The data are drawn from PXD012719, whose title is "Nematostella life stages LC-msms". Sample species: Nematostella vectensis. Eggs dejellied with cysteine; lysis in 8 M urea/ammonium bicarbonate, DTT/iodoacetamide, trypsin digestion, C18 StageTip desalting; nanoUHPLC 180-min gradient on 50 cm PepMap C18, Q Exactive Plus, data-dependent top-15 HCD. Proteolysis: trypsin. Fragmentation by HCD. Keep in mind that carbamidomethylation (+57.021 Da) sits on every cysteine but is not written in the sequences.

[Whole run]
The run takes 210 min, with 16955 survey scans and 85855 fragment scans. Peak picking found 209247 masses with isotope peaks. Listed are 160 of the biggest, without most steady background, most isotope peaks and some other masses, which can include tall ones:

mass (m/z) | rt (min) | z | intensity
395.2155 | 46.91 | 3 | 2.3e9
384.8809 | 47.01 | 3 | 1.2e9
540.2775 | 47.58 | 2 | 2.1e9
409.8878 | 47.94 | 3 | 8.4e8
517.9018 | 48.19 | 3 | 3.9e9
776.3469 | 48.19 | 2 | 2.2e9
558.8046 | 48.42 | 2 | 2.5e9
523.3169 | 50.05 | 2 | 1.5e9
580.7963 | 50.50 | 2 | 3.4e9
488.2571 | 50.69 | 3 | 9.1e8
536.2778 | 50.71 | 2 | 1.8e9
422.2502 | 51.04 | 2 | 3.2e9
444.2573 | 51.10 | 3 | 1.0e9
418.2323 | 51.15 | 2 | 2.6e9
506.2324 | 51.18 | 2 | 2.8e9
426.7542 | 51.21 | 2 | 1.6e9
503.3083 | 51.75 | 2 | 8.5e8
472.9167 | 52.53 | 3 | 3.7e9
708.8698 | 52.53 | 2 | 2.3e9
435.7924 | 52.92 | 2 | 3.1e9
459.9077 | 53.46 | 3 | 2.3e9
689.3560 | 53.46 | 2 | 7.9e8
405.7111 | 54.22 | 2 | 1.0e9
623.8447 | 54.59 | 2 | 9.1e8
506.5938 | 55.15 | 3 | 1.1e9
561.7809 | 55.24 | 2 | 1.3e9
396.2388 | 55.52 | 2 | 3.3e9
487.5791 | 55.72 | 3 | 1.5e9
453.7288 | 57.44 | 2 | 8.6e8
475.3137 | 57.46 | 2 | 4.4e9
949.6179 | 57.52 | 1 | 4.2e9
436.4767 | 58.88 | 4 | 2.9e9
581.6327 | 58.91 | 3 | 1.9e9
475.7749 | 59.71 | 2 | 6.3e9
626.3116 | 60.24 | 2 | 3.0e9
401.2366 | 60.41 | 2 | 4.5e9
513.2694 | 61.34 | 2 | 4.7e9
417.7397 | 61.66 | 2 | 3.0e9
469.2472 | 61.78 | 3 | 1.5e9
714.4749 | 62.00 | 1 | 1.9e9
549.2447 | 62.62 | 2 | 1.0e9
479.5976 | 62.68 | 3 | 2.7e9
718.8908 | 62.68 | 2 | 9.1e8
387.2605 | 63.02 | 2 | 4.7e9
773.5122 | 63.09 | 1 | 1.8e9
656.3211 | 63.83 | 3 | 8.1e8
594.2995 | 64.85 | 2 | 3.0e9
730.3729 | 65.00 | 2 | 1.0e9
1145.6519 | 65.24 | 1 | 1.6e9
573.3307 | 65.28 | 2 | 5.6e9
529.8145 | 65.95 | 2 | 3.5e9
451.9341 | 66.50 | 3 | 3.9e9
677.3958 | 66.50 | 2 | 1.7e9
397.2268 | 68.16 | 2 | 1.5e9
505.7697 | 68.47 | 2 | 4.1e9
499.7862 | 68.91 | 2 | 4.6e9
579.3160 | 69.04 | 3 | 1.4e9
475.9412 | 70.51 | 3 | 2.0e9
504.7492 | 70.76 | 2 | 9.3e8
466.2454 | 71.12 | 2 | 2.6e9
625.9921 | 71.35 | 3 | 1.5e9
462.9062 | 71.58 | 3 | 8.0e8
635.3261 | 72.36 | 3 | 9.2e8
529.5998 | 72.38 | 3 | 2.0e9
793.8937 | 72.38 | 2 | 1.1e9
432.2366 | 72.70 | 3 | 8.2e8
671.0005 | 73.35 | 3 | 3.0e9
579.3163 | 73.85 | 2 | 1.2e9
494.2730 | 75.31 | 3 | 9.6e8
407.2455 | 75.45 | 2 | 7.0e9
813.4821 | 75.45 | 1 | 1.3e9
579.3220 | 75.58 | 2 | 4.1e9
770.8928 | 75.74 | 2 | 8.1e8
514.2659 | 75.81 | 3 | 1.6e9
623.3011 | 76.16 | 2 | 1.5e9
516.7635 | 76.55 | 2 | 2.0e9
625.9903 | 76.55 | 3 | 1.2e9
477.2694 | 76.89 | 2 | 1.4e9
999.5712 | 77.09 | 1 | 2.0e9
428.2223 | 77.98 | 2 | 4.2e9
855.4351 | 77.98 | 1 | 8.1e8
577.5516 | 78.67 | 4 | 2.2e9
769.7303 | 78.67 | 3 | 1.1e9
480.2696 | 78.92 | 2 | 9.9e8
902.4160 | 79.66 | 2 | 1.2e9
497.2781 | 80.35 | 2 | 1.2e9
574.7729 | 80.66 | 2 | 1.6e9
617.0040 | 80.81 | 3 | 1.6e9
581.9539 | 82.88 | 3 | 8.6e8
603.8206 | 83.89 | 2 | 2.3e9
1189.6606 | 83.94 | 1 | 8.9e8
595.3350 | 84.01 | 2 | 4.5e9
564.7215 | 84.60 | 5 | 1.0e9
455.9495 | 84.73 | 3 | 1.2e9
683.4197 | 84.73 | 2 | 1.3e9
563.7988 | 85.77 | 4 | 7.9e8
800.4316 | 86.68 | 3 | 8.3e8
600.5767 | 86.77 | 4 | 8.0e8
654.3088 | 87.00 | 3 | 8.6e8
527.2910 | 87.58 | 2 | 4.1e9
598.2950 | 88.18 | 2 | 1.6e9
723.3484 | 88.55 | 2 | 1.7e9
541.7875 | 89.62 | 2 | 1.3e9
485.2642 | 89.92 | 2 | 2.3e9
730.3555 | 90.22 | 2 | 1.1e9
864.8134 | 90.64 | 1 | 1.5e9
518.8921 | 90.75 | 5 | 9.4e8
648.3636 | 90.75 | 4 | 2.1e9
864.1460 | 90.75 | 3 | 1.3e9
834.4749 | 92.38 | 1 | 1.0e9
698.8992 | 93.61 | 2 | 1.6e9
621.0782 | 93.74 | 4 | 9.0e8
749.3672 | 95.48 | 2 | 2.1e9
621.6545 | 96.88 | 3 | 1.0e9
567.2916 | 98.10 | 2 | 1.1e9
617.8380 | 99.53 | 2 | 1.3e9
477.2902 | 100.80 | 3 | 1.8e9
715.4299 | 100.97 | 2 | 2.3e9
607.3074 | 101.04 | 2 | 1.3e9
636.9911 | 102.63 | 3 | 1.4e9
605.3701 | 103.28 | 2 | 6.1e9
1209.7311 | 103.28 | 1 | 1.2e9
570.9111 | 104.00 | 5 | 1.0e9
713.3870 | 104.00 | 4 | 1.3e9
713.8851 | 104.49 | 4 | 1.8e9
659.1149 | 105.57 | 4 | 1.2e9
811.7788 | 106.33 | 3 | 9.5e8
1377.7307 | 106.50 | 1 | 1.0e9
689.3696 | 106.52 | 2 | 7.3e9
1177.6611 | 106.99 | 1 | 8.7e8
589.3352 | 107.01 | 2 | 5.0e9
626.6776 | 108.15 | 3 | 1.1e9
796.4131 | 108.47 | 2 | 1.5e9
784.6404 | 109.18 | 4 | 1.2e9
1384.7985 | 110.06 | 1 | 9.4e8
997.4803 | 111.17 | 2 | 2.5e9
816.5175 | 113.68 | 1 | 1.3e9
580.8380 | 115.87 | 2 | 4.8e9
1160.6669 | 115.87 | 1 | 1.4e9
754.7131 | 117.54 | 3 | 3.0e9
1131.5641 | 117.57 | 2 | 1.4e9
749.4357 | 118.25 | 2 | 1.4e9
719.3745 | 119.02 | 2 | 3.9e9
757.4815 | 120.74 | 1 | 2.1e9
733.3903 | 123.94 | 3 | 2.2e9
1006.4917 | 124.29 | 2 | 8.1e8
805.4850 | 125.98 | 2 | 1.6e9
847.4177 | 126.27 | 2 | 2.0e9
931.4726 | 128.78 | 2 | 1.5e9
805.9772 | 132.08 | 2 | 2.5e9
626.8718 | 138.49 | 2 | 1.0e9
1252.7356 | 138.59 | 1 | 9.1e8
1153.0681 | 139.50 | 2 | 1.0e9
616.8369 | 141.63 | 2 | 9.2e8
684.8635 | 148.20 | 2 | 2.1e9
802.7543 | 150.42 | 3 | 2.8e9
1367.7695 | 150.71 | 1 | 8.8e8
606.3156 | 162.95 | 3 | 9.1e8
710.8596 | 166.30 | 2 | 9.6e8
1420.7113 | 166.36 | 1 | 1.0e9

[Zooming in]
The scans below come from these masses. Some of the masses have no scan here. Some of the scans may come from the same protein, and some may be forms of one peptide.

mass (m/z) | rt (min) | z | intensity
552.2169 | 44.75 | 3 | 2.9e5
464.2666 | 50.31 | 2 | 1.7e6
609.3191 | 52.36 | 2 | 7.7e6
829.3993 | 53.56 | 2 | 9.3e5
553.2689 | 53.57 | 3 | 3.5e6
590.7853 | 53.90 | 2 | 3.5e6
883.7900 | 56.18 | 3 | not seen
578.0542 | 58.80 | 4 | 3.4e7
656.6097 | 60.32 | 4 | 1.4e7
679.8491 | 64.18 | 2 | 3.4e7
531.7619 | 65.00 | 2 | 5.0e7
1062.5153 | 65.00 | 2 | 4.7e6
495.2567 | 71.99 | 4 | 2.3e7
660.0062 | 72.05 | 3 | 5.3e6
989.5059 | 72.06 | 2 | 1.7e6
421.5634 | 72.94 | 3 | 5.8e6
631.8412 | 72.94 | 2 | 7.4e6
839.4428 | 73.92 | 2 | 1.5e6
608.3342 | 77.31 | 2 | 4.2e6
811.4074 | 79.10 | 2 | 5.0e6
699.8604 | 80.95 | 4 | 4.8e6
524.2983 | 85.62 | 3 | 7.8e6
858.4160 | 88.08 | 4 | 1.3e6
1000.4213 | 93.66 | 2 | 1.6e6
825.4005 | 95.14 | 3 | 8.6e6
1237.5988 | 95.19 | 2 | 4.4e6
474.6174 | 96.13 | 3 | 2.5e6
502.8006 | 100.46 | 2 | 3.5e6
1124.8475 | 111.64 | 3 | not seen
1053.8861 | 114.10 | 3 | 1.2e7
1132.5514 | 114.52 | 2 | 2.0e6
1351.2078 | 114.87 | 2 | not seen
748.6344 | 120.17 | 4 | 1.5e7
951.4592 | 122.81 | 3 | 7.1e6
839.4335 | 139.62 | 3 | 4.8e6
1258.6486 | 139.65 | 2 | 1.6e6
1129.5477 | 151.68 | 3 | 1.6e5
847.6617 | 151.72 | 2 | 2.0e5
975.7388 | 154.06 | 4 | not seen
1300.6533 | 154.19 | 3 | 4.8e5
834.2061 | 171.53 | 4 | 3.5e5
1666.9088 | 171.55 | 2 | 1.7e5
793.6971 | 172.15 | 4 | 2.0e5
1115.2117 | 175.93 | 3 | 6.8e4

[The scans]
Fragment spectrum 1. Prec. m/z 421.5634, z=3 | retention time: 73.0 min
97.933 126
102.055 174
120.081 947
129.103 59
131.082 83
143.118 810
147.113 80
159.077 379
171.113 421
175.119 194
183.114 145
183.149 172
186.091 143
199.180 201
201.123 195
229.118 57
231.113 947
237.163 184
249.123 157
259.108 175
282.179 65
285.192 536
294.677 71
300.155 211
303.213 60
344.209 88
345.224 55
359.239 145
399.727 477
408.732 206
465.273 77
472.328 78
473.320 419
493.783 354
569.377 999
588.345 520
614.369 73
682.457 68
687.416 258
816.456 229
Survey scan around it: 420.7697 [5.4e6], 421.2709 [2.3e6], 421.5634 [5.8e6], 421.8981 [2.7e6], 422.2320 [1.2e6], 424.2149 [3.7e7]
Best candidate: EFGLEVDGIRK, probability 99%
Peak labels: 147.11 y1, 303.21 y2, 473.32 y4, 237.16 y4(2+), 588.35 y5, 294.68 y5(2+), 687.42 y6, 344.21 y6(2+), 816.46 y7, 408.73 y7(2+), 465.27 y8(2+), 493.78 y9(2+), 129.10 y1-H2O, 399.73 y7-H2O(2+), 259.11 b2-H2O, 102.06 a1, 249.12 a2, 143.12 GL-CO internal, 171.11 GL internal, 201.12 EV-CO internal, 229.12 EV internal, 300.16 GLE internal, 120.08 Imm-F

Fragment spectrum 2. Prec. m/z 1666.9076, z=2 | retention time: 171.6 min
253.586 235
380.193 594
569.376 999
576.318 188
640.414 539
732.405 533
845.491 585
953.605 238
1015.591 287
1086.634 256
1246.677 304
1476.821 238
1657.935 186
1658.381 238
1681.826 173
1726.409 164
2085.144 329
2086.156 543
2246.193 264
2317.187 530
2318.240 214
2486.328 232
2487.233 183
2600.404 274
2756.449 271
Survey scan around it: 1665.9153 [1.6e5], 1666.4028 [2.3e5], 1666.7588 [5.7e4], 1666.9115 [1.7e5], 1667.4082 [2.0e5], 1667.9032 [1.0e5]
Best candidate: IHEPVGVIGIACPDECSLLAFVSLLAPAIIR at M+2, probability 90%
Peak labels: 569.38 y5, 640.41 y6, 953.61 y9, 2085.14 y19, 2486.33 y23, 380.19 b3, 576.32 b5, 732.41 b7, 845.49 b8, 1015.59 b10, 1086.63 b11, 1246.68 b12, 2086.16 y19 iso1

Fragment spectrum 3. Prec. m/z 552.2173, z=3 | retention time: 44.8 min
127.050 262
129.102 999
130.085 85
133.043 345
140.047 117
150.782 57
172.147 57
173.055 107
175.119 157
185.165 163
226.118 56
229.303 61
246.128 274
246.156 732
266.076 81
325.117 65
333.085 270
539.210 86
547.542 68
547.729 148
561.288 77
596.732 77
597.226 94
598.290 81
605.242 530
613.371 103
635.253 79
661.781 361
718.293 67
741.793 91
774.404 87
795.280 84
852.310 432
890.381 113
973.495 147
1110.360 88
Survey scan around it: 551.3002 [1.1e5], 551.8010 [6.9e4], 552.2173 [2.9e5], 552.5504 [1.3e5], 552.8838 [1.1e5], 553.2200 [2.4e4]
Best candidate: GDCLDNKGCNCDAR, probability 99%
Peak labels: 175.12 y1, 246.16 y2, 635.25 y5, 795.28 y6, 852.31 y7, 547.73 y9(2+), 605.24 y10(2+), 661.78 y11(2+), 741.79 y12(2+), 173.06 b2, 333.09 b3, 539.21 y9-NH3(2+), 596.73 y10-NH3(2+), 133.04 Imm-C(cam)

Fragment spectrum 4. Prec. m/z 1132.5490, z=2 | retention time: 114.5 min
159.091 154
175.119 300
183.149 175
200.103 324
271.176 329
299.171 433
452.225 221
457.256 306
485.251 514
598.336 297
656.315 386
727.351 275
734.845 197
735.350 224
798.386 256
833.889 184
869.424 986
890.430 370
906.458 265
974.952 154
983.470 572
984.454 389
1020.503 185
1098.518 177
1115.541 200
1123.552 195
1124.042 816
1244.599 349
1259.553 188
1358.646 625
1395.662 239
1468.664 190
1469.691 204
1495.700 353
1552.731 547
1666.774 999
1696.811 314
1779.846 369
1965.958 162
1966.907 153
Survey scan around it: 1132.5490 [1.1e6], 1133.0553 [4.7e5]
Best candidate: AGAVWINGHNLFDAAAGFGGYR, probability 99%
Peak labels: 175.12 y1, 452.23 y4, 656.32 y6, 727.35 y7, 798.39 y8, 869.42 y9, 984.45 y10, 1244.60 y12, 1358.65 y13, 1495.70 y14, 1552.73 y15, 1666.77 y16, 833.89 y16(2+), 1779.85 y17, 890.43 y17(2+), 983.47 y18(2+), 200.10 b3, 299.17 b4, 485.25 b5, 598.34 b6, 906.46 b9, 1020.50 b10, 974.95 y18-NH3(2+), 271.18 a4, 457.26 a5, 1123.55 prec-H2O(2+), 1124.04 prec-NH3(2+), 159.09 Imm-W

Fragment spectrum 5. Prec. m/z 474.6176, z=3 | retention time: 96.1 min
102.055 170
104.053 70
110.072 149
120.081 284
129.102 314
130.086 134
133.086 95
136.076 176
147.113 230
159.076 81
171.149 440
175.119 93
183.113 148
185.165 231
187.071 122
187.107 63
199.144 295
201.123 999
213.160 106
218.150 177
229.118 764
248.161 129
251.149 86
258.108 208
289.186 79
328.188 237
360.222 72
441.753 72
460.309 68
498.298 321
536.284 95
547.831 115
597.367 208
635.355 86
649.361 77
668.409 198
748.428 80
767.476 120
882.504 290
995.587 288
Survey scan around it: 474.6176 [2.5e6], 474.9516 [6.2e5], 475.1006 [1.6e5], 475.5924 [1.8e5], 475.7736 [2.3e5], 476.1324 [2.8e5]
Best candidate: VEVVLDVAHLVTK, probability 99%
Peak labels: 147.11 y1, 248.16 y2, 460.31 y4, 597.37 y5, 668.41 y6, 767.48 y7, 882.50 y8, 441.75 y8(2+), 995.59 y9, 498.30 y9(2+), 547.83 y10(2+), 229.12 b2, 328.19 b3, 129.10 y1-H2O, 130.09 y1-NH3, 201.12 a2, 171.15 VV-CO internal, 185.17 VL-CO internal, 199.14 VV internal, 213.16 VL internal, 251.15 HL internal, 102.06 Imm-E, 110.07 Imm-H

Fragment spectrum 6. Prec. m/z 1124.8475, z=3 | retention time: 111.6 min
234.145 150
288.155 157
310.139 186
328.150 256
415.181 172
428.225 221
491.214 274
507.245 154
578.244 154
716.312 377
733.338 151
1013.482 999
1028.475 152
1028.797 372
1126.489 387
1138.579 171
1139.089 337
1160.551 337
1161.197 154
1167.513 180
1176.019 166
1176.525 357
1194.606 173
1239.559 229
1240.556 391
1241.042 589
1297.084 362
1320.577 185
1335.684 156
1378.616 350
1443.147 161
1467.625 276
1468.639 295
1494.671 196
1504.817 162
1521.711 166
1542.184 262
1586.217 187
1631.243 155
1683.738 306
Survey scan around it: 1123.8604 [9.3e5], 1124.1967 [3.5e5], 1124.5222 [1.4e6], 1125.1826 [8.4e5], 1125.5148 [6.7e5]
Best candidate: SLSPTEYIEVGTCHITDFCFPTVCQHGSK at M+2, probability 99%
Peak labels: 234.15 y2, 428.23 y4, 716.31 y6, 1013.48 y9, 507.25 y9(2+), 1160.55 y10, 1320.58 y11, 1683.74 y14, 1126.49 y19(2+), 1176.02 y20(2+), 1297.08 y22(2+), 1378.62 y23(2+), 1443.15 y24(2+), 1542.18 y26(2+), 288.16 b3, 1167.51 y20-NH3(2+), 310.14 PTE-H2O internal, 328.15 PTE internal, 415.18 SPTE internal, 491.21 PTEY internal, 733.34 PTEYIE internal, 1176.53 y20(2+) iso1

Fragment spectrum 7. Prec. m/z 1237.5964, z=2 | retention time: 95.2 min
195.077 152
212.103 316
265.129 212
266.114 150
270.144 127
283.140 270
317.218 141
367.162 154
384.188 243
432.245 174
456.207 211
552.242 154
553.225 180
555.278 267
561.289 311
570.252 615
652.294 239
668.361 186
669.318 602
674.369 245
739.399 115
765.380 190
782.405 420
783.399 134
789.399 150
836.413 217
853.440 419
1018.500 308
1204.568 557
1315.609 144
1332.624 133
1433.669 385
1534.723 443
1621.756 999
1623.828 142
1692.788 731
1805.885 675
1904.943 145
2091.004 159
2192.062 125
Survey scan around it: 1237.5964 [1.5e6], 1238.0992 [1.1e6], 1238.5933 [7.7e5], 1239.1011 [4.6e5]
Best candidate: NPATGEVLASTTQGETQDIEDAVK, probability 99%
Peak labels: 317.22 y3, 432.25 y4, 561.29 y5, 674.37 y6, 789.40 y7, 1018.50 y9, 1204.57 y11, 1332.62 y12, 1433.67 y13, 1534.72 y14, 1621.76 y15, 1692.79 y16, 1805.89 y17, 1904.94 y18, 2091.00 y20, 2192.06 y21, 212.10 b2, 283.14 b3, 384.19 b4, 570.25 b6, 669.32 b7, 782.41 b8, 853.44 b9, 1315.61 y12-NH3, 195.08 b2-NH3, 265.13 b3-H2O, 266.11 b3-NH3, 367.16 b4-NH3, 552.24 b6-H2O, 553.23 b6-NH3, 652.29 b7-NH3, 765.38 b8-NH3, 836.41 b9-NH3, 270.14 PAT internal, 456.21 PATGE internal, 555.28 PATGEV internal

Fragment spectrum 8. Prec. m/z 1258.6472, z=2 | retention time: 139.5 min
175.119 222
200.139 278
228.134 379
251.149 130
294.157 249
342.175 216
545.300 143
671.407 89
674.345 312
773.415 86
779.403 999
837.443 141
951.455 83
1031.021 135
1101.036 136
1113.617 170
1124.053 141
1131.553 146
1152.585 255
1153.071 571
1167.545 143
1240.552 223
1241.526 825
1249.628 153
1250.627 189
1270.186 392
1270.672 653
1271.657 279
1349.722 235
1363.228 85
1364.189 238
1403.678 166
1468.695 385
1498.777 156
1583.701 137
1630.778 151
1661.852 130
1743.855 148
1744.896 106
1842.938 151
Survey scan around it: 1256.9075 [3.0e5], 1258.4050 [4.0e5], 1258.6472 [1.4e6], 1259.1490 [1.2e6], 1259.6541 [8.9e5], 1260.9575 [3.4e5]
Best candidate: VLGWGYQFTDHVLNLVENNIGK, probability 90%
Peak labels: 545.30 y5, 674.35 y6, 773.42 y7, 1113.62 y10, 1349.72 y12, 1031.02 y18(2+), 1124.05 y19(2+), 1152.59 y20(2+), 951.46 b8, 1167.55 b10, 1403.68 b12, 1630.78 b14, 1743.86 b15, 1842.94 b16, 1498.78 b13-H2O, 1249.63 prec-H2O(2+), 342.18 NNI internal

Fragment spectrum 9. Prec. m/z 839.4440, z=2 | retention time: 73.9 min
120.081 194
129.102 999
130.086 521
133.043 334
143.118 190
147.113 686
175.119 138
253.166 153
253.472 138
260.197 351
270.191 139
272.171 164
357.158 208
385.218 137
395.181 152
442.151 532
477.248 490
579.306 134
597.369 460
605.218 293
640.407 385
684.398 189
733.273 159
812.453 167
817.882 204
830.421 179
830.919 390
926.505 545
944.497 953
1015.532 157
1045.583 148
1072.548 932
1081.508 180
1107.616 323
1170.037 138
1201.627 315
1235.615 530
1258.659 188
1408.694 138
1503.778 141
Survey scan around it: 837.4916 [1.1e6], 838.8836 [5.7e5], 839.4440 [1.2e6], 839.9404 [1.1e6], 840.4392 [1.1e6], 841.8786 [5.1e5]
Best candidate: IRDVISGANFQGCLK, probability 99%
Peak labels: 147.11 y1, 260.20 y2, 477.25 y4, 1081.51 y10, 1408.69 y13, 270.19 b2, 385.22 b3, 597.37 b5, 684.40 b6, 812.45 b8, 926.51 b9, 1201.63 b11, 1258.66 b12, 129.10 y1-H2O, 130.09 y1-NH3, 253.17 b2-NH3, 830.42 prec-H2O(2+), 830.92 prec-NH3(2+), 120.08 Imm-F, 133.04 Imm-C(cam)

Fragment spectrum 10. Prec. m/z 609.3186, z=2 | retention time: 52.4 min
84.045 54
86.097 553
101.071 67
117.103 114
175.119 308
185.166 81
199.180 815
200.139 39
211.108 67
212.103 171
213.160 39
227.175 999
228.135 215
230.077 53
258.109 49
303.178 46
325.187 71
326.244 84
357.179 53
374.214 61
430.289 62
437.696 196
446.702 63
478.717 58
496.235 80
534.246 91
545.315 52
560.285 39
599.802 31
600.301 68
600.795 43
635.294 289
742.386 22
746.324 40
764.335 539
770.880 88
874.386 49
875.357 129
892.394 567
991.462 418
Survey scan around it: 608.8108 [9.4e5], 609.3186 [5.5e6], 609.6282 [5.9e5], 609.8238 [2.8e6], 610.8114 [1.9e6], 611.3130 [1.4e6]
Best candidate: LLVQETCAQR, probability 99%
Peak labels: 175.12 y1, 303.18 y2, 374.21 y3, 534.25 y4, 635.29 y5, 764.34 y6, 892.39 y7, 446.70 y7(2+), 991.46 y8, 496.24 y8(2+), 227.18 b2, 326.24 b3, 746.32 y6-H2O, 874.39 y7-H2O, 437.70 y7-H2O(2+), 199.18 a2, 185.17 LV-CO internal, 200.14 VQ-CO internal, 213.16 LV internal, 228.14 VQ internal, 258.11 QE internal, 357.18 VQE internal, 84.05 Imm-E-H2O, 86.10 Imm-L/I, 101.07 Imm-Q

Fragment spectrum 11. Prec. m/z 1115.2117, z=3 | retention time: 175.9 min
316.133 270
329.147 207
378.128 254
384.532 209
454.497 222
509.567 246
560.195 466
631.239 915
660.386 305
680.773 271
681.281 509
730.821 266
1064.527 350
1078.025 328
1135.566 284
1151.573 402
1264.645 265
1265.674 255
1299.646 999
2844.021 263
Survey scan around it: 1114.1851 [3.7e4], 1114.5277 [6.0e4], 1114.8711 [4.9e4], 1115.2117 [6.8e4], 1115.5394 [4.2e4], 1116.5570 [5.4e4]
Best candidate: no confident match

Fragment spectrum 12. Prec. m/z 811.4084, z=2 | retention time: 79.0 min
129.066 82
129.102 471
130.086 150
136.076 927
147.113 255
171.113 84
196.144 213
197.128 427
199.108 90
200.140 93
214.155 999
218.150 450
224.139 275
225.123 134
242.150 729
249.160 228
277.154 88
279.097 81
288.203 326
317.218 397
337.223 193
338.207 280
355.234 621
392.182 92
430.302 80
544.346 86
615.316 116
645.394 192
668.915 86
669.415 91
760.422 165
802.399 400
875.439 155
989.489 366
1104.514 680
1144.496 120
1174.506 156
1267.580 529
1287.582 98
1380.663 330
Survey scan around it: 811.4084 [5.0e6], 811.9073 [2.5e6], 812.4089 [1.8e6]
Best candidate: QLLYDNDDTNIVAK, probability 99%
Peak labels: 147.11 y1, 218.15 y2, 317.22 y3, 430.30 y4, 544.35 y5, 645.39 y6, 760.42 y7, 875.44 y8, 989.49 y9, 1104.51 y10, 1267.58 y11, 1380.66 y12, 242.15 b2, 355.23 b3, 129.10 y1-H2O, 130.09 y1-NH3, 200.14 y2-H2O, 224.14 b2-H2O, 225.12 b2-NH3, 337.22 b3-H2O, 338.21 b3-NH3, 615.32 b5-H2O, 1174.51 b10-H2O, 1287.58 b11-H2O, 214.16 a2, 802.40 prec-H2O(2+), 171.11 VA internal, 249.16 LY-CO internal, 277.15 LY internal, 279.10 YD internal, 392.18 LYD internal, 136.08 Imm-Y

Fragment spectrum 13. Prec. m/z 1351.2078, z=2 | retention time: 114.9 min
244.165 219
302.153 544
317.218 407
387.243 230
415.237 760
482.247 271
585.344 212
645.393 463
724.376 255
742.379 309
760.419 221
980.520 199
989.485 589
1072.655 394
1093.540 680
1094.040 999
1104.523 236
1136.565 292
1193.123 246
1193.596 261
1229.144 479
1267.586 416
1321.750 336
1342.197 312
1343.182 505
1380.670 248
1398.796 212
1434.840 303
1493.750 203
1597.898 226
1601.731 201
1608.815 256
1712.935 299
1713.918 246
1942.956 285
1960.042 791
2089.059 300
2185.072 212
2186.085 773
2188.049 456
Against scan 12, this peptide measures about 1079.60 Da heavier. Recurring here: that scan's y3, y6, y7, y9, y10, y11 and y12. Shifted by that mass: that scan's b2 to 1321.75 (b12 here), b3 to 1434.84 (b13 here).
Best candidate: IMGPTIEPIKQLLYDNDDTNIVAK, probability 99%
Peak labels: 317.22 y3, 645.39 y6, 760.42 y7, 989.49 y9, 1104.52 y10, 1267.59 y11, 1380.67 y12, 1493.75 y13, 1960.04 y17, 980.52 y17(2+), 2089.06 y18, 1229.14 y22(2+), 302.15 b3, 742.38 b7, 1321.75 b12, 1434.84 b13, 1597.90 b14, 1712.94 b15, 1136.57 b20(2+), 482.25 b5-H2O, 724.38 b7-H2O, 1342.20 prec-H2O(2+)

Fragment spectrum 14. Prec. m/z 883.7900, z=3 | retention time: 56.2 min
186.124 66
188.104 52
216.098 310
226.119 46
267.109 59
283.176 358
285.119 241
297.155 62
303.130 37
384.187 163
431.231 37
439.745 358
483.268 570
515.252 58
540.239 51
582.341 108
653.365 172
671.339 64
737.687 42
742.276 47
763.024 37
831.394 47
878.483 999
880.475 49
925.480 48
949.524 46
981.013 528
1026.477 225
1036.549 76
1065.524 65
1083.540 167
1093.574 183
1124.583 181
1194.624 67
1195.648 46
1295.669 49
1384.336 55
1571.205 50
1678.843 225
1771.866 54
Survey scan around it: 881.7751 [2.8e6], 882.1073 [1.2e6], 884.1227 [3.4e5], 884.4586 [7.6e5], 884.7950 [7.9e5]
Best candidate: NTSVSSLPGKPASQTTGSAPQAVPNPR, probability 99%
Peak labels: 483.27 y4, 582.34 y5, 653.37 y6, 878.48 y8, 439.75 y8(2+), 949.52 y9, 1036.55 y10, 1093.57 y11, 1194.62 y12, 1295.67 y13, 1678.84 y17, 981.01 y20(2+), 1124.58 y23(2+), 216.10 b2, 303.13 b3, 1771.87 b19, 431.23 y8-NH3(2+), 285.12 b3-H2O, 384.19 b4-H2O, 671.34 b7-H2O, 188.10 a2, 186.12 GK internal, 226.12 PQ internal, 283.18 PGK internal, 297.16 APQ internal

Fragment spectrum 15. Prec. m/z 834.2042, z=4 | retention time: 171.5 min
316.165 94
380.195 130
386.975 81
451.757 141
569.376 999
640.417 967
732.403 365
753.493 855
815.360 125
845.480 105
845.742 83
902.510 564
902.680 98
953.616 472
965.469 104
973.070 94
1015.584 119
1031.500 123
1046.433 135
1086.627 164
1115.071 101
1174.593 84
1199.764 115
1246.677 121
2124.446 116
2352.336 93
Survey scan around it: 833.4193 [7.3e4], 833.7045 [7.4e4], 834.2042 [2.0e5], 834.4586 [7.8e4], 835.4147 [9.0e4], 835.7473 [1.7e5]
Best candidate: IHEPVGVIGIACPDECSLLAFVSLLAPAIIR at M+3, probability 90%
Peak labels: 569.38 y5, 640.42 y6, 753.49 y7, 953.62 y9, 1199.76 y11, 380.20 b3, 732.40 b7, 845.48 b8, 902.51 b9, 451.76 b9(2+), 1015.58 b10, 1086.63 b11, 1246.68 b12, 965.47 b18-H2O(2+)

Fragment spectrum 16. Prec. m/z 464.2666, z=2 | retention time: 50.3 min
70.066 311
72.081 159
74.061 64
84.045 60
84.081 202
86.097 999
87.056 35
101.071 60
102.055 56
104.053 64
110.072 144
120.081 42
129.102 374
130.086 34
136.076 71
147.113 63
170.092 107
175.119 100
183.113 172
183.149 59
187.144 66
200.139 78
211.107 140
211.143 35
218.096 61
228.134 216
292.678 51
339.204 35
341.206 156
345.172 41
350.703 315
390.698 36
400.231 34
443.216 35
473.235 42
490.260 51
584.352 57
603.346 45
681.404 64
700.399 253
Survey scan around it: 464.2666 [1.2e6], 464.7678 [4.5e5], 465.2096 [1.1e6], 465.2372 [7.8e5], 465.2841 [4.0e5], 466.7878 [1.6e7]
Best candidate: LNPLQQSK, probability 98%
Peak labels: 147.11 y1, 490.26 y4, 603.35 y5, 700.40 y6, 350.70 y6(2+), 228.13 b2, 129.10 y1-H2O, 130.09 y1-NH3, 473.24 y4-NH3, 211.11 b2-NH3, 200.14 a2, 183.15 PL-CO internal, 211.14 PL internal, 339.20 PLQ internal, 70.07 Imm-P, 84.05 Imm-Q-NH3, 84.08 Imm-K-NH3, 86.10 Imm-L/I, 87.06 Imm-N, 101.07 Imm-Q

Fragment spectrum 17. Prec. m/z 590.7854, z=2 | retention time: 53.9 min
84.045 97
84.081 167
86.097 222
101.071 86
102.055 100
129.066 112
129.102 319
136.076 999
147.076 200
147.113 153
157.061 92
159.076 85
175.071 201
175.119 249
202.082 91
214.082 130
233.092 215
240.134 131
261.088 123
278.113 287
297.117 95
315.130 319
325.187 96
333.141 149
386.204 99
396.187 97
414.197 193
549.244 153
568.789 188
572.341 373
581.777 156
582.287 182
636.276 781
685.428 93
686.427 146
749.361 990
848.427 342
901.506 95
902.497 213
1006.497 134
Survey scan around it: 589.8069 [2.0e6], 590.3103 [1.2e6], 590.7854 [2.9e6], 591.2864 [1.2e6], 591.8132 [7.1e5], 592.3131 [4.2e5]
Best candidate: SSGTVLSMNER, probability 99%
Peak labels: 175.12 y1, 549.24 y4, 636.28 y5, 749.36 y6, 848.43 y7, 1006.50 y9, 175.07 b2, 333.14 b4, 157.06 b2-H2O, 214.08 b3-H2O, 315.13 b4-H2O, 414.20 b5-H2O, 147.08 a2, 581.78 prec-H2O(2+), 159.08 GT internal, 84.05 Imm-E-H2O, 86.10 Imm-L/I, 102.06 Imm-E

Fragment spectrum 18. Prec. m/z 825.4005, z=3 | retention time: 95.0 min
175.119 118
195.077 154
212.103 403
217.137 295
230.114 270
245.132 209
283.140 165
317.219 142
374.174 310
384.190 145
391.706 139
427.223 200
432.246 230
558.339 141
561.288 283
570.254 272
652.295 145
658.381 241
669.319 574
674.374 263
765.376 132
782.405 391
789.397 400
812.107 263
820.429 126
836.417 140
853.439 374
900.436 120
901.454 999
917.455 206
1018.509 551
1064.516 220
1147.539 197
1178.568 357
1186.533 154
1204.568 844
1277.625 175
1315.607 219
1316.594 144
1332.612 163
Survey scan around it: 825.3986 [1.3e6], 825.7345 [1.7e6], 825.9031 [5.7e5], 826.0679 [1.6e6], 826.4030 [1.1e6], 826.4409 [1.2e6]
The same neutral mass as scan 7, at another charge and at about the same time. Recurring here: scan 7's y3, y4, y5, y6, y7, y9, y11 and y12.
Best candidate: NPATGEVLASTTQGETQDIEDAVK, probability 99%
Peak labels: 317.22 y3, 432.25 y4, 561.29 y5, 674.37 y6, 789.40 y7, 917.46 y8, 1018.51 y9, 1147.54 y10, 1204.57 y11, 1332.61 y12, 212.10 b2, 283.14 b3, 384.19 b4, 570.25 b6, 669.32 b7, 782.41 b8, 853.44 b9, 900.44 y8-NH3, 1315.61 y12-NH3, 195.08 b2-NH3, 652.30 b7-NH3, 765.38 b8-NH3, 836.42 b9-NH3, 230.11 TQ internal

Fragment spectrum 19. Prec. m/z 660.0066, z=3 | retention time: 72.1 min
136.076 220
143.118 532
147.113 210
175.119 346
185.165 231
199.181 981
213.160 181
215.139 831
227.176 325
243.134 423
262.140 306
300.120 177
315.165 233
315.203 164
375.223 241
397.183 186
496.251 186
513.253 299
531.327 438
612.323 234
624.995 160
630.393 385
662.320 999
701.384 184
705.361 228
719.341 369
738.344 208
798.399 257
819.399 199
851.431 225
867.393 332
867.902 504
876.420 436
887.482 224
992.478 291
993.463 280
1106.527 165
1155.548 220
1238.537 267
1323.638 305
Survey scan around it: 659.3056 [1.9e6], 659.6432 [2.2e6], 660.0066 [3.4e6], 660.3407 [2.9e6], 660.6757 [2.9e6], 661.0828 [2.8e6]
Best candidate: LLNSLNPAYGHWVGSHGR, probability 99%
Peak labels: 175.12 y1, 513.25 y5, 612.32 y6, 798.40 y7, 992.48 y9, 1155.55 y10, 1323.64 y12, 662.32 y12(2+), 719.34 y13(2+), 819.40 y15(2+), 876.42 y16(2+), 227.18 b2, 867.90 y16-NH3(2+), 199.18 a2, 315.17 LNS internal, 136.08 Imm-Y

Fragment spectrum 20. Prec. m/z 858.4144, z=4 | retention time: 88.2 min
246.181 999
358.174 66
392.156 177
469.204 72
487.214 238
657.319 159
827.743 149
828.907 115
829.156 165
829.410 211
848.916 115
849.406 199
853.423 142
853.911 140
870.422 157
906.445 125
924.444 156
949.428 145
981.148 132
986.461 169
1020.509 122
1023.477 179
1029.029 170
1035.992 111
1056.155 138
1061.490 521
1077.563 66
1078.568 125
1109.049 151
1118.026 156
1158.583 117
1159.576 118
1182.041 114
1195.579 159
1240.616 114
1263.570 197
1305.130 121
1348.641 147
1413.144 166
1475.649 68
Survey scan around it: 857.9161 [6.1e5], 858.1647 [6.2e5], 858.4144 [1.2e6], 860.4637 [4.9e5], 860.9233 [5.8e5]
Best candidate: DGGKEGLYEYVCPTWQERPRPQIGSYDVK at M+3, probability 90%
Peak labels: 246.18 y2, 1029.03 y17(2+), 1109.05 y18(2+), 1158.58 y19(2+), 924.44 y22(3+), 981.15 y24(3+), 828.91 y28(4+), 358.17 b4, 487.21 b5, 657.32 b7, 949.43 b9, 1061.49 b27(3+), 1020.51 y17-NH3(2+), 469.20 b5-H2O, 829.16 y28(4+) iso1, 829.41 y28(4+) iso2

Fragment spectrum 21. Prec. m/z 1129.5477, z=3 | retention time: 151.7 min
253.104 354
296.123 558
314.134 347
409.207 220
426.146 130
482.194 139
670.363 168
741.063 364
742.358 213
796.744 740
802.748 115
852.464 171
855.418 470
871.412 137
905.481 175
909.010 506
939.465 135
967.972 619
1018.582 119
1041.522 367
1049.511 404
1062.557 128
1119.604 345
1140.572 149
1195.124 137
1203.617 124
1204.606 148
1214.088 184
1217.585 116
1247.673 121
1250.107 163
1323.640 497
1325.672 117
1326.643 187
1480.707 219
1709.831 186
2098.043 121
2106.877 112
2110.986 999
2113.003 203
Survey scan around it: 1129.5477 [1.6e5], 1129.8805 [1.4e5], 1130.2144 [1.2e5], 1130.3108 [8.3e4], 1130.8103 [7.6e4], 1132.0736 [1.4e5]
Best candidate: DPTISEVFASLEYGPAPEASNAVNAWLTSHGR, probability 90%
Peak labels: 670.36 y6, 1041.52 y9, 1325.67 y12, 1709.83 y16, 855.42 y16(2+), 939.47 y18(2+), 967.97 y19(2+), 1049.51 y20(2+), 1214.09 y23(2+), 1480.71 y28(2+), 314.13 b3, 742.36 b7, 296.12 b3-H2O, 409.21 b4-H2O, 871.41 b8-H2O

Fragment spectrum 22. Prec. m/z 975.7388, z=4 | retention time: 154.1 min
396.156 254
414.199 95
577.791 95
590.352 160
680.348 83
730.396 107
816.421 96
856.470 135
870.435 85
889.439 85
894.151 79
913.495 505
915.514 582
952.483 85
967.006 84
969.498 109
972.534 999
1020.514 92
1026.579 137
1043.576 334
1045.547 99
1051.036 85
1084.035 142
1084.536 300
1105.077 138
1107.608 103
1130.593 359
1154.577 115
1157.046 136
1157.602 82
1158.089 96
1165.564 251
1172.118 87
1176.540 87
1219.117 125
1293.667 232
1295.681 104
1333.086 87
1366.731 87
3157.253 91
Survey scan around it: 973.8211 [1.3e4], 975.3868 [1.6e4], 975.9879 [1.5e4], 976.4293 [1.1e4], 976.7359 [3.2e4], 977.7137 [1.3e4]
Best candidate: AIGGDLSNAAVNALNEAEKAEQYLYYSAGPDIATTVAK at M+1, probability 90%
Peak labels: 590.35 y6, 915.51 y9, 972.53 y10, 1043.58 y11, 1130.59 y12, 1293.67 y13, 414.20 b5, 870.44 b10, 969.50 b11, 1154.58 b13, 1084.04 b22(2+), 1165.56 b23(2+), 1157.05 b23-NH3(2+), 1084.54 b22(2+) iso1

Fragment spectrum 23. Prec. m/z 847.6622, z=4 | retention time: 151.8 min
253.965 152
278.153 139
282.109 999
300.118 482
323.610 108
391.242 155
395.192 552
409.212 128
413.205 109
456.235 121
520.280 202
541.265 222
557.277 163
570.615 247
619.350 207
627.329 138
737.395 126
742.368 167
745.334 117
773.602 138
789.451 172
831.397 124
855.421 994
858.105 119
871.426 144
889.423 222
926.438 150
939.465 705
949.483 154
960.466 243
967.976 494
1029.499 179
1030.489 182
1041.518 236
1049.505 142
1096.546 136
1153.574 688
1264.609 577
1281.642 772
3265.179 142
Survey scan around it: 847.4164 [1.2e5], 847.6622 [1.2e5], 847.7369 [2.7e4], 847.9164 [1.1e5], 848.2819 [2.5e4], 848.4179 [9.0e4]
Best candidate: DPTISEVFASLEYGPAPEASNAVNAWLTSHGR at M+1, probability 90%
Peak labels: 456.24 y4, 557.28 y5, 1041.52 y9, 855.42 y16(2+), 570.62 y16(3+), 939.47 y18(2+), 967.98 y19(2+), 1049.51 y20(2+), 742.37 b7, 889.42 b8, 960.47 b9, 409.21 b4-H2O, 871.43 b8-H2O, 1029.50 b10-H2O, 395.19 PAPE internal

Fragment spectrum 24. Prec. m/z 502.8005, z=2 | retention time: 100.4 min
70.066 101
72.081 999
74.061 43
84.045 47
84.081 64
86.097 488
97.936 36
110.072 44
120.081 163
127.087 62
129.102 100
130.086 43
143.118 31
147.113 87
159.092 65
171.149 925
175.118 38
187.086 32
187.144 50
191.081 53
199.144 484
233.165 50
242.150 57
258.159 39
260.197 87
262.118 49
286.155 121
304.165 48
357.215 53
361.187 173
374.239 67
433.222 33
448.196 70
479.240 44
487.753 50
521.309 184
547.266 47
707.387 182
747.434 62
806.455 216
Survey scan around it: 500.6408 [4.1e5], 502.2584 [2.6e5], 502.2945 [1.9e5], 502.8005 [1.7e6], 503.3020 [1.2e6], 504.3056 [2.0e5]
Best candidate: VVVWFNIK, probability 99%
Peak labels: 147.11 y1, 260.20 y2, 374.24 y3, 521.31 y4, 707.39 y5, 806.46 y6, 199.14 b2, 129.10 y1-H2O, 130.09 y1-NH3, 357.22 y3-NH3, 171.15 a2, 258.16 VW-CO internal, 262.12 FN internal, 286.16 VW internal, 433.22 VWF internal, 448.20 WFN internal, 547.27 VWFN internal, 72.08 Imm-V, 84.08 Imm-K-NH3, 86.10 Imm-L/I, 120.08 Imm-F, 159.09 Imm-W

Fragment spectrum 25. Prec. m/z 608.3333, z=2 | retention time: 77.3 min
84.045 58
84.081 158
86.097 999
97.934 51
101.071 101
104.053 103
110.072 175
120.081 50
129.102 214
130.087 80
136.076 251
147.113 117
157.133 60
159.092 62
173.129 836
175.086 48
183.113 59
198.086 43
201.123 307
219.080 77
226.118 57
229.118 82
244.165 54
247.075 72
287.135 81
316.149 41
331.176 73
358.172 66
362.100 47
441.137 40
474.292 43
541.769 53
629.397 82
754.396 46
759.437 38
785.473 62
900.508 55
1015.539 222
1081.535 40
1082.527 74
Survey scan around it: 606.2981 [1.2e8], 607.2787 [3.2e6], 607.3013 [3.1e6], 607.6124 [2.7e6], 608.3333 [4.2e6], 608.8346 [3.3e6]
Best candidate: TVDDGVLQQLK, probability 99%
Peak labels: 147.11 y1, 629.40 y5, 900.51 y8, 1015.54 y9, 201.12 b2, 316.15 b3, 129.10 y1-H2O, 130.09 y1-NH3, 183.11 b2-H2O, 173.13 a2, 84.05 Imm-Q-NH3, 84.08 Imm-K-NH3, 86.10 Imm-L/I, 101.07 Imm-Q

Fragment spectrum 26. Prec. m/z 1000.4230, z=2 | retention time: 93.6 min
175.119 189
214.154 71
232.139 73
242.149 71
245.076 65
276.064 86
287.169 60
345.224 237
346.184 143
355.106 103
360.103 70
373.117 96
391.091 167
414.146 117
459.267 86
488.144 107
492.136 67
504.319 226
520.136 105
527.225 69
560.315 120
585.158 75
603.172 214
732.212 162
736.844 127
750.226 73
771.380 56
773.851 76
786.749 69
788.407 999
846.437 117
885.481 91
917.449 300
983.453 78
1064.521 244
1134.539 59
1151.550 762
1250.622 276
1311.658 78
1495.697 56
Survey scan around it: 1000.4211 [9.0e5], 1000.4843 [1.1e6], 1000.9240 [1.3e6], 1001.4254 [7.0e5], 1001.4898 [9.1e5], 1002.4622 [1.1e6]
Best candidate: ETCDDEVSFEPMTLNGR, probability 99%
Peak labels: 175.12 y1, 232.14 y2, 346.18 y3, 459.27 y4, 560.32 y5, 788.41 y7, 917.45 y8, 1064.52 y9, 1151.55 y10, 1250.62 y11, 750.23 b6, 771.38 y7-NH3, 373.12 b3-H2O, 488.14 b4-H2O, 603.17 b5-H2O, 732.21 b6-H2O, 245.08 DE internal, 276.06 CD internal, 360.10 DDE internal, 391.09 CDD internal, 492.14 TCDD internal, 520.14 CDDE internal

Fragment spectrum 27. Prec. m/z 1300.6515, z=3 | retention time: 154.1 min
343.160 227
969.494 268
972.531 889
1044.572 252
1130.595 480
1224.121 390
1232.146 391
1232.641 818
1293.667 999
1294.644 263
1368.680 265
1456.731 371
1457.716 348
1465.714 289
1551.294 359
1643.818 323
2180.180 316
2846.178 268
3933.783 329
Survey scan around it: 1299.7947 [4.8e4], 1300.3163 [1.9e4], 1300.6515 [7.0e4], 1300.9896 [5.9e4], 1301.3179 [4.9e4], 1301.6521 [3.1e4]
Best candidate: AIGGDLSNAAVNALNEAEKAEQYLYYSAGPDIATTVAK at M+1, probability 60%
Peak labels: 972.53 y10, 1130.60 y12, 1293.67 y13, 1456.73 y14, 1465.71 y27(2+), 969.49 b11, 1294.64 prec-NH3(3+), 343.16 IGGD internal

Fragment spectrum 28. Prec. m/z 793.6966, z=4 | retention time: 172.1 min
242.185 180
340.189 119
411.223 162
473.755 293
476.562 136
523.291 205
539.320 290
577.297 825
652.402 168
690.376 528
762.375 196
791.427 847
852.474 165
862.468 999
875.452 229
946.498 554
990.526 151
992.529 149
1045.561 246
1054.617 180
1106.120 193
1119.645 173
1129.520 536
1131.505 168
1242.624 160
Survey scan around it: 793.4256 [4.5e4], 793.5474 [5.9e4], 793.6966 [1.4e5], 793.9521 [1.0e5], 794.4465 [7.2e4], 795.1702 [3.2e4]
Best candidate: EHLGDPLLAVLESAILKPIEAVATLSQNTK at M+1, probability 90%
Peak labels: 577.30 y5, 690.38 y6, 791.43 y7, 862.47 y8, 762.38 b7, 875.45 b8, 946.50 b9, 473.76 b9(2+), 1045.56 b10, 523.29 b10(2+), 1054.62 y20-H2O(2+), 242.19 LK internal, 340.19 PIE internal, 411.22 PIEA internal

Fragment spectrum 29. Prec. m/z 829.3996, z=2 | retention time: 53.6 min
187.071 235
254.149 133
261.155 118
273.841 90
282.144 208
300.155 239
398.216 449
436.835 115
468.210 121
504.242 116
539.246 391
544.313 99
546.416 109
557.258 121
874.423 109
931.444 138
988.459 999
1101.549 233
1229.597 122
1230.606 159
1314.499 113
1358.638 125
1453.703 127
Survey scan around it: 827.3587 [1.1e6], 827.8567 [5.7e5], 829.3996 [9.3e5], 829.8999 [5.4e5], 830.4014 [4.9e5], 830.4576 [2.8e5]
Best candidate: EGIEGAIGGNAYQHNK, probability 99%
Peak labels: 261.16 y2, 398.22 y3, 874.42 y7, 931.44 y8, 988.46 y9, 1101.55 y10, 1229.60 y12, 1358.64 y13, 187.07 b2, 300.16 b3, 557.26 b6, 1453.70 y14-H2O, 282.14 b3-H2O, 468.21 b5-H2O, 539.25 b6-H2O, 1230.61 y12 iso1

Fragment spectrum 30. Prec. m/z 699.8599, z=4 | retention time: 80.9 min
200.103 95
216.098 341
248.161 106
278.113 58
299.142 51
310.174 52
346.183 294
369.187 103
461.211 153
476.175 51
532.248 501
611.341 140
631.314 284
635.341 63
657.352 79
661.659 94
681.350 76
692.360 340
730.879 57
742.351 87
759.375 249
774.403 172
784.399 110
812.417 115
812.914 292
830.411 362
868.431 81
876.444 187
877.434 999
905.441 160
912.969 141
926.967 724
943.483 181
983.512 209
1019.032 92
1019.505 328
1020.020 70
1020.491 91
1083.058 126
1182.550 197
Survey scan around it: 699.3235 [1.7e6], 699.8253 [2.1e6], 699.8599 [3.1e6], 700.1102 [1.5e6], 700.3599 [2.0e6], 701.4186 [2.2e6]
Best candidate: RPDGNYSRPILNPSGEVIAQVADGNR at M+1, probability 99%
Peak labels: 346.18 y3, 461.21 y4, 532.25 y5, 631.31 y6, 759.38 y7, 830.41 y8, 369.19 b3, 635.34 b11(2+), 692.36 b12(2+), 784.40 b14(2+), 812.91 b15(2+), 877.43 b16(2+), 926.97 b17(2+), 983.51 b18(2+), 1019.03 b19(2+), 1083.06 b20(2+), 742.35 y7-NH3, 868.43 b16-H2O(2+), 200.10 AQ internal, 278.11 NY internal

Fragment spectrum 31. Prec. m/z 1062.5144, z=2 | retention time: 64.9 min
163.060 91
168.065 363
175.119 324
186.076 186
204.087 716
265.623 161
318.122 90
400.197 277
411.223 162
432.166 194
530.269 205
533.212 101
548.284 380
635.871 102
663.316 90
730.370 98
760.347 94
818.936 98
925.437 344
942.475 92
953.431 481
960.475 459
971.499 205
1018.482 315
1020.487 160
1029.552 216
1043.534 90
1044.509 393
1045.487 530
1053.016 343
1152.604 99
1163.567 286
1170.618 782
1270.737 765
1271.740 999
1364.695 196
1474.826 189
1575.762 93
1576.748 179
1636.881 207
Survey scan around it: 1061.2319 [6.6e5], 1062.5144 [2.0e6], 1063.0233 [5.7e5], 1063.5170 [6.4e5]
Best candidate: AAETGSLEGHPLPSIDHTYK at M+1, probability 90%
Peak labels: 411.22 y3, 548.28 y4, 663.32 y5, 960.48 y8, 1170.62 y10, 1364.70 y12, 953.43 b10, 1163.57 b12, 1575.76 b16, 530.27 y4-H2O, 942.48 y8-H2O, 1152.60 y10-H2O, 925.44 a10, 1053.02 prec-H2O(2+)

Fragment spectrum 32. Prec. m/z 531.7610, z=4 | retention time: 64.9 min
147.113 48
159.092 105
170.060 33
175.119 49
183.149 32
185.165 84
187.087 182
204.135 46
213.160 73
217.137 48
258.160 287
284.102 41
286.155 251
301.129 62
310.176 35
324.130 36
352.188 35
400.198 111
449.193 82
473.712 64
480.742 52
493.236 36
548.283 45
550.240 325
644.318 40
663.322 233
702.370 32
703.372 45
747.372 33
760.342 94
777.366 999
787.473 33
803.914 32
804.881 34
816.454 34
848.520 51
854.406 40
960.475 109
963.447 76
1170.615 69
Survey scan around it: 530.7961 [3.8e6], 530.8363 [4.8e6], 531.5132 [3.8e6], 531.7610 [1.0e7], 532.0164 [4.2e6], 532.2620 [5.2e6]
Best candidate: AAETGSLEGHPLPSIDHTYK at M+1, probability 90%
Peak labels: 147.11 y1, 310.18 y2, 548.28 y4, 960.48 y8, 480.74 y8(2+), 1170.62 y10, 747.37 y13(2+), 803.91 y14(2+)

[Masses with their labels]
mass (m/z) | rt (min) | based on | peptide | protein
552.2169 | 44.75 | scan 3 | GDCLDNKGCNCDAR | Neurexin-4 (A7RRW5)
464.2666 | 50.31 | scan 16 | LNPLQQSK | Neurexin-4 (A7RRW5)
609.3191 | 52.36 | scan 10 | LLVQETCAQR | Aldehyde dehydrogenase domain-containing protein (A7SDD6)
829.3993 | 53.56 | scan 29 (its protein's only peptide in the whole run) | EGIEGAIGGNAYQHNK | Dynein light chain Tctex-type 1 (A7S9M2) (rests on one peptide)
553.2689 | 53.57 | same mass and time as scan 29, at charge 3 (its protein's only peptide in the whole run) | EGIEGAIGGNAYQHNK | Dynein light chain Tctex-type 1 (A7S9M2) (rests on one peptide)
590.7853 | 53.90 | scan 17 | SSGTVLSMNER | Neurexin-4 (A7RRW5)
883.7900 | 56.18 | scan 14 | NTSVSSLPGKPASQTTGSAPQAVPNPR | LsmAD domain-containing protein (A7SAG3)
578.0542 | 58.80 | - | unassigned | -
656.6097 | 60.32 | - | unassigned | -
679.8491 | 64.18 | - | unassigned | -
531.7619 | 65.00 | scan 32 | AAETGSLEGHPLPSIDHTYK at M+1 | Aldehyde dehydrogenase domain-containing protein (A7SDD6)
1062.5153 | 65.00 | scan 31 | AAETGSLEGHPLPSIDHTYK at M+1 | Aldehyde dehydrogenase domain-containing protein (A7SDD6)
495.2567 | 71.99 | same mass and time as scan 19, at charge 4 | LLNSLNPAYGHWVGSHGR | Neurexin-4 (A7RRW5)
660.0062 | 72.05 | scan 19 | LLNSLNPAYGHWVGSHGR | Neurexin-4 (A7RRW5)
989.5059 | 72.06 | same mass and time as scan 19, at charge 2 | LLNSLNPAYGHWVGSHGR | Neurexin-4 (A7RRW5)
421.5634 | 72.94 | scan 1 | EFGLEVDGIRK | Neurexin-4 (A7RRW5)
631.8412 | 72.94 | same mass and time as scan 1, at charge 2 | EFGLEVDGIRK | Neurexin-4 (A7RRW5)
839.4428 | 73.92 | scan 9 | IRDVISGANFQGCLK | Neurexin-4 (A7RRW5)
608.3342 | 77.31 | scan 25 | TVDDGVLQQLK | Prominin-like protein (A7SBH1)
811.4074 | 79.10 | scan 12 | QLLYDNDDTNIVAK | Neurexin-4 (A7RRW5)
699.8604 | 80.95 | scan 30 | RPDGNYSRPILNPSGEVIAQVADGNR at M+1 | Aldehyde dehydrogenase domain-containing protein (A7SDD6)
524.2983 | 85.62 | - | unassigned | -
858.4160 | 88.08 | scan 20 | DGGKEGLYEYVCPTWQERPRPQIGSYDVK at M+3 | Aldehyde dehydrogenase domain-containing protein (A7SDD6)
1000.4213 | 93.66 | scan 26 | ETCDDEVSFEPMTLNGR | Neurexin-4 (A7RRW5)
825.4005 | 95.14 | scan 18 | NPATGEVLASTTQGETQDIEDAVK | Aldehyde dehydrogenase domain-containing protein (A7SDD6)
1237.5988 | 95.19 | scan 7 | NPATGEVLASTTQGETQDIEDAVK | Aldehyde dehydrogenase domain-containing protein (A7SDD6)
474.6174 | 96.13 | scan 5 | VEVVLDVAHLVTK | LsmAD domain-containing protein (A7SAG3)
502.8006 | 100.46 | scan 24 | VVVWFNIK | Neurexin-4 (A7RRW5)
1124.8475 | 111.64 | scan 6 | SLSPTEYIEVGTCHITDFCFPTVCQHGSK at M+2 | Neurexin-4 (A7RRW5)
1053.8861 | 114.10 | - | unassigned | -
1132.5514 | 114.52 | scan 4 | AGAVWINGHNLFDAAAGFGGYR | Aldehyde dehydrogenase domain-containing protein (A7SDD6)
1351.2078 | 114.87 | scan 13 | IMGPTIEPIKQLLYDNDDTNIVAK | Neurexin-4 (A7RRW5)
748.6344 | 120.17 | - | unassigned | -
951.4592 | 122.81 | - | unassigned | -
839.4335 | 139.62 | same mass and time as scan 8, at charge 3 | VLGWGYQFTDHVLNLVENNIGK | Prominin-like protein (A7SBH1)
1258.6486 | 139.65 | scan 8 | VLGWGYQFTDHVLNLVENNIGK | Prominin-like protein (A7SBH1)
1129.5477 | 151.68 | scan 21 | DPTISEVFASLEYGPAPEASNAVNAWLTSHGR | Aldehyde dehydrogenase domain-containing protein (A7SDD6)
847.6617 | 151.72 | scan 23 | DPTISEVFASLEYGPAPEASNAVNAWLTSHGR at M+1 | Aldehyde dehydrogenase domain-containing protein (A7SDD6)
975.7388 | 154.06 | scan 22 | AIGGDLSNAAVNALNEAEKAEQYLYYSAGPDIATTVAK at M+1 | Prominin-like protein (A7SBH1)
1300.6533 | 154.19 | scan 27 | AIGGDLSNAAVNALNEAEKAEQYLYYSAGPDIATTVAK at M+1 (uncertain) | Prominin-like protein (A7SBH1), if the peptide is right
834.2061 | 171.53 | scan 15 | IHEPVGVIGIACPDECSLLAFVSLLAPAIIR at M+3 | Aldehyde dehydrogenase domain-containing protein (A7SDD6)
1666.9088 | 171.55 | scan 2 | IHEPVGVIGIACPDECSLLAFVSLLAPAIIR at M+2 | Aldehyde dehydrogenase domain-containing protein (A7SDD6)
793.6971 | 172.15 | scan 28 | EHLGDPLLAVLESAILKPIEAVATLSQNTK at M+1 | Prominin-like protein (A7SBH1)
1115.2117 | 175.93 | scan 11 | unassigned | -

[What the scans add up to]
- Scans 1, 3, 6, 9, 12, 13, 16, 17, 19, 24 and 26: 11 peptides of Neurexin-4 (NEMVEDRAFT_v1g240263, A7RRW5). These scans cover residues 199-213, 240-256, 282-292, 393-421, 563-580, 602-615, 762-780, 783-790 and 1038-1061 of its 1177 residues.
- Scans 2, 4, 7, 10, 15, 18, 20, 21, 23, 30, 31 and 32: 8 peptides of Aldehyde dehydrogenase domain-containing protein (NEMVEDRAFT_v1g235302, A7SDD6). These scans cover residues 28-59, 82-105, 334-343, 473-494, 501-529, 549-568, 577-602 and 697-727 of its 847 residues.
- Scans 5 and 14: 2 peptides of LsmAD domain-containing protein (NEMVEDRAFT_v1g243962, A7SAG3). These scans cover residues 81-93 and 395-421 of its 843 residues.
- Scans 8, 22, 25 and 28: 4 peptides of Prominin-like protein (NEMVEDRAFT_v1g209704, A7SBH1). These scans cover residues 235-264, 399-409, 724-761 and 766-787 of its 894 residues. Scan 27 may belong here too.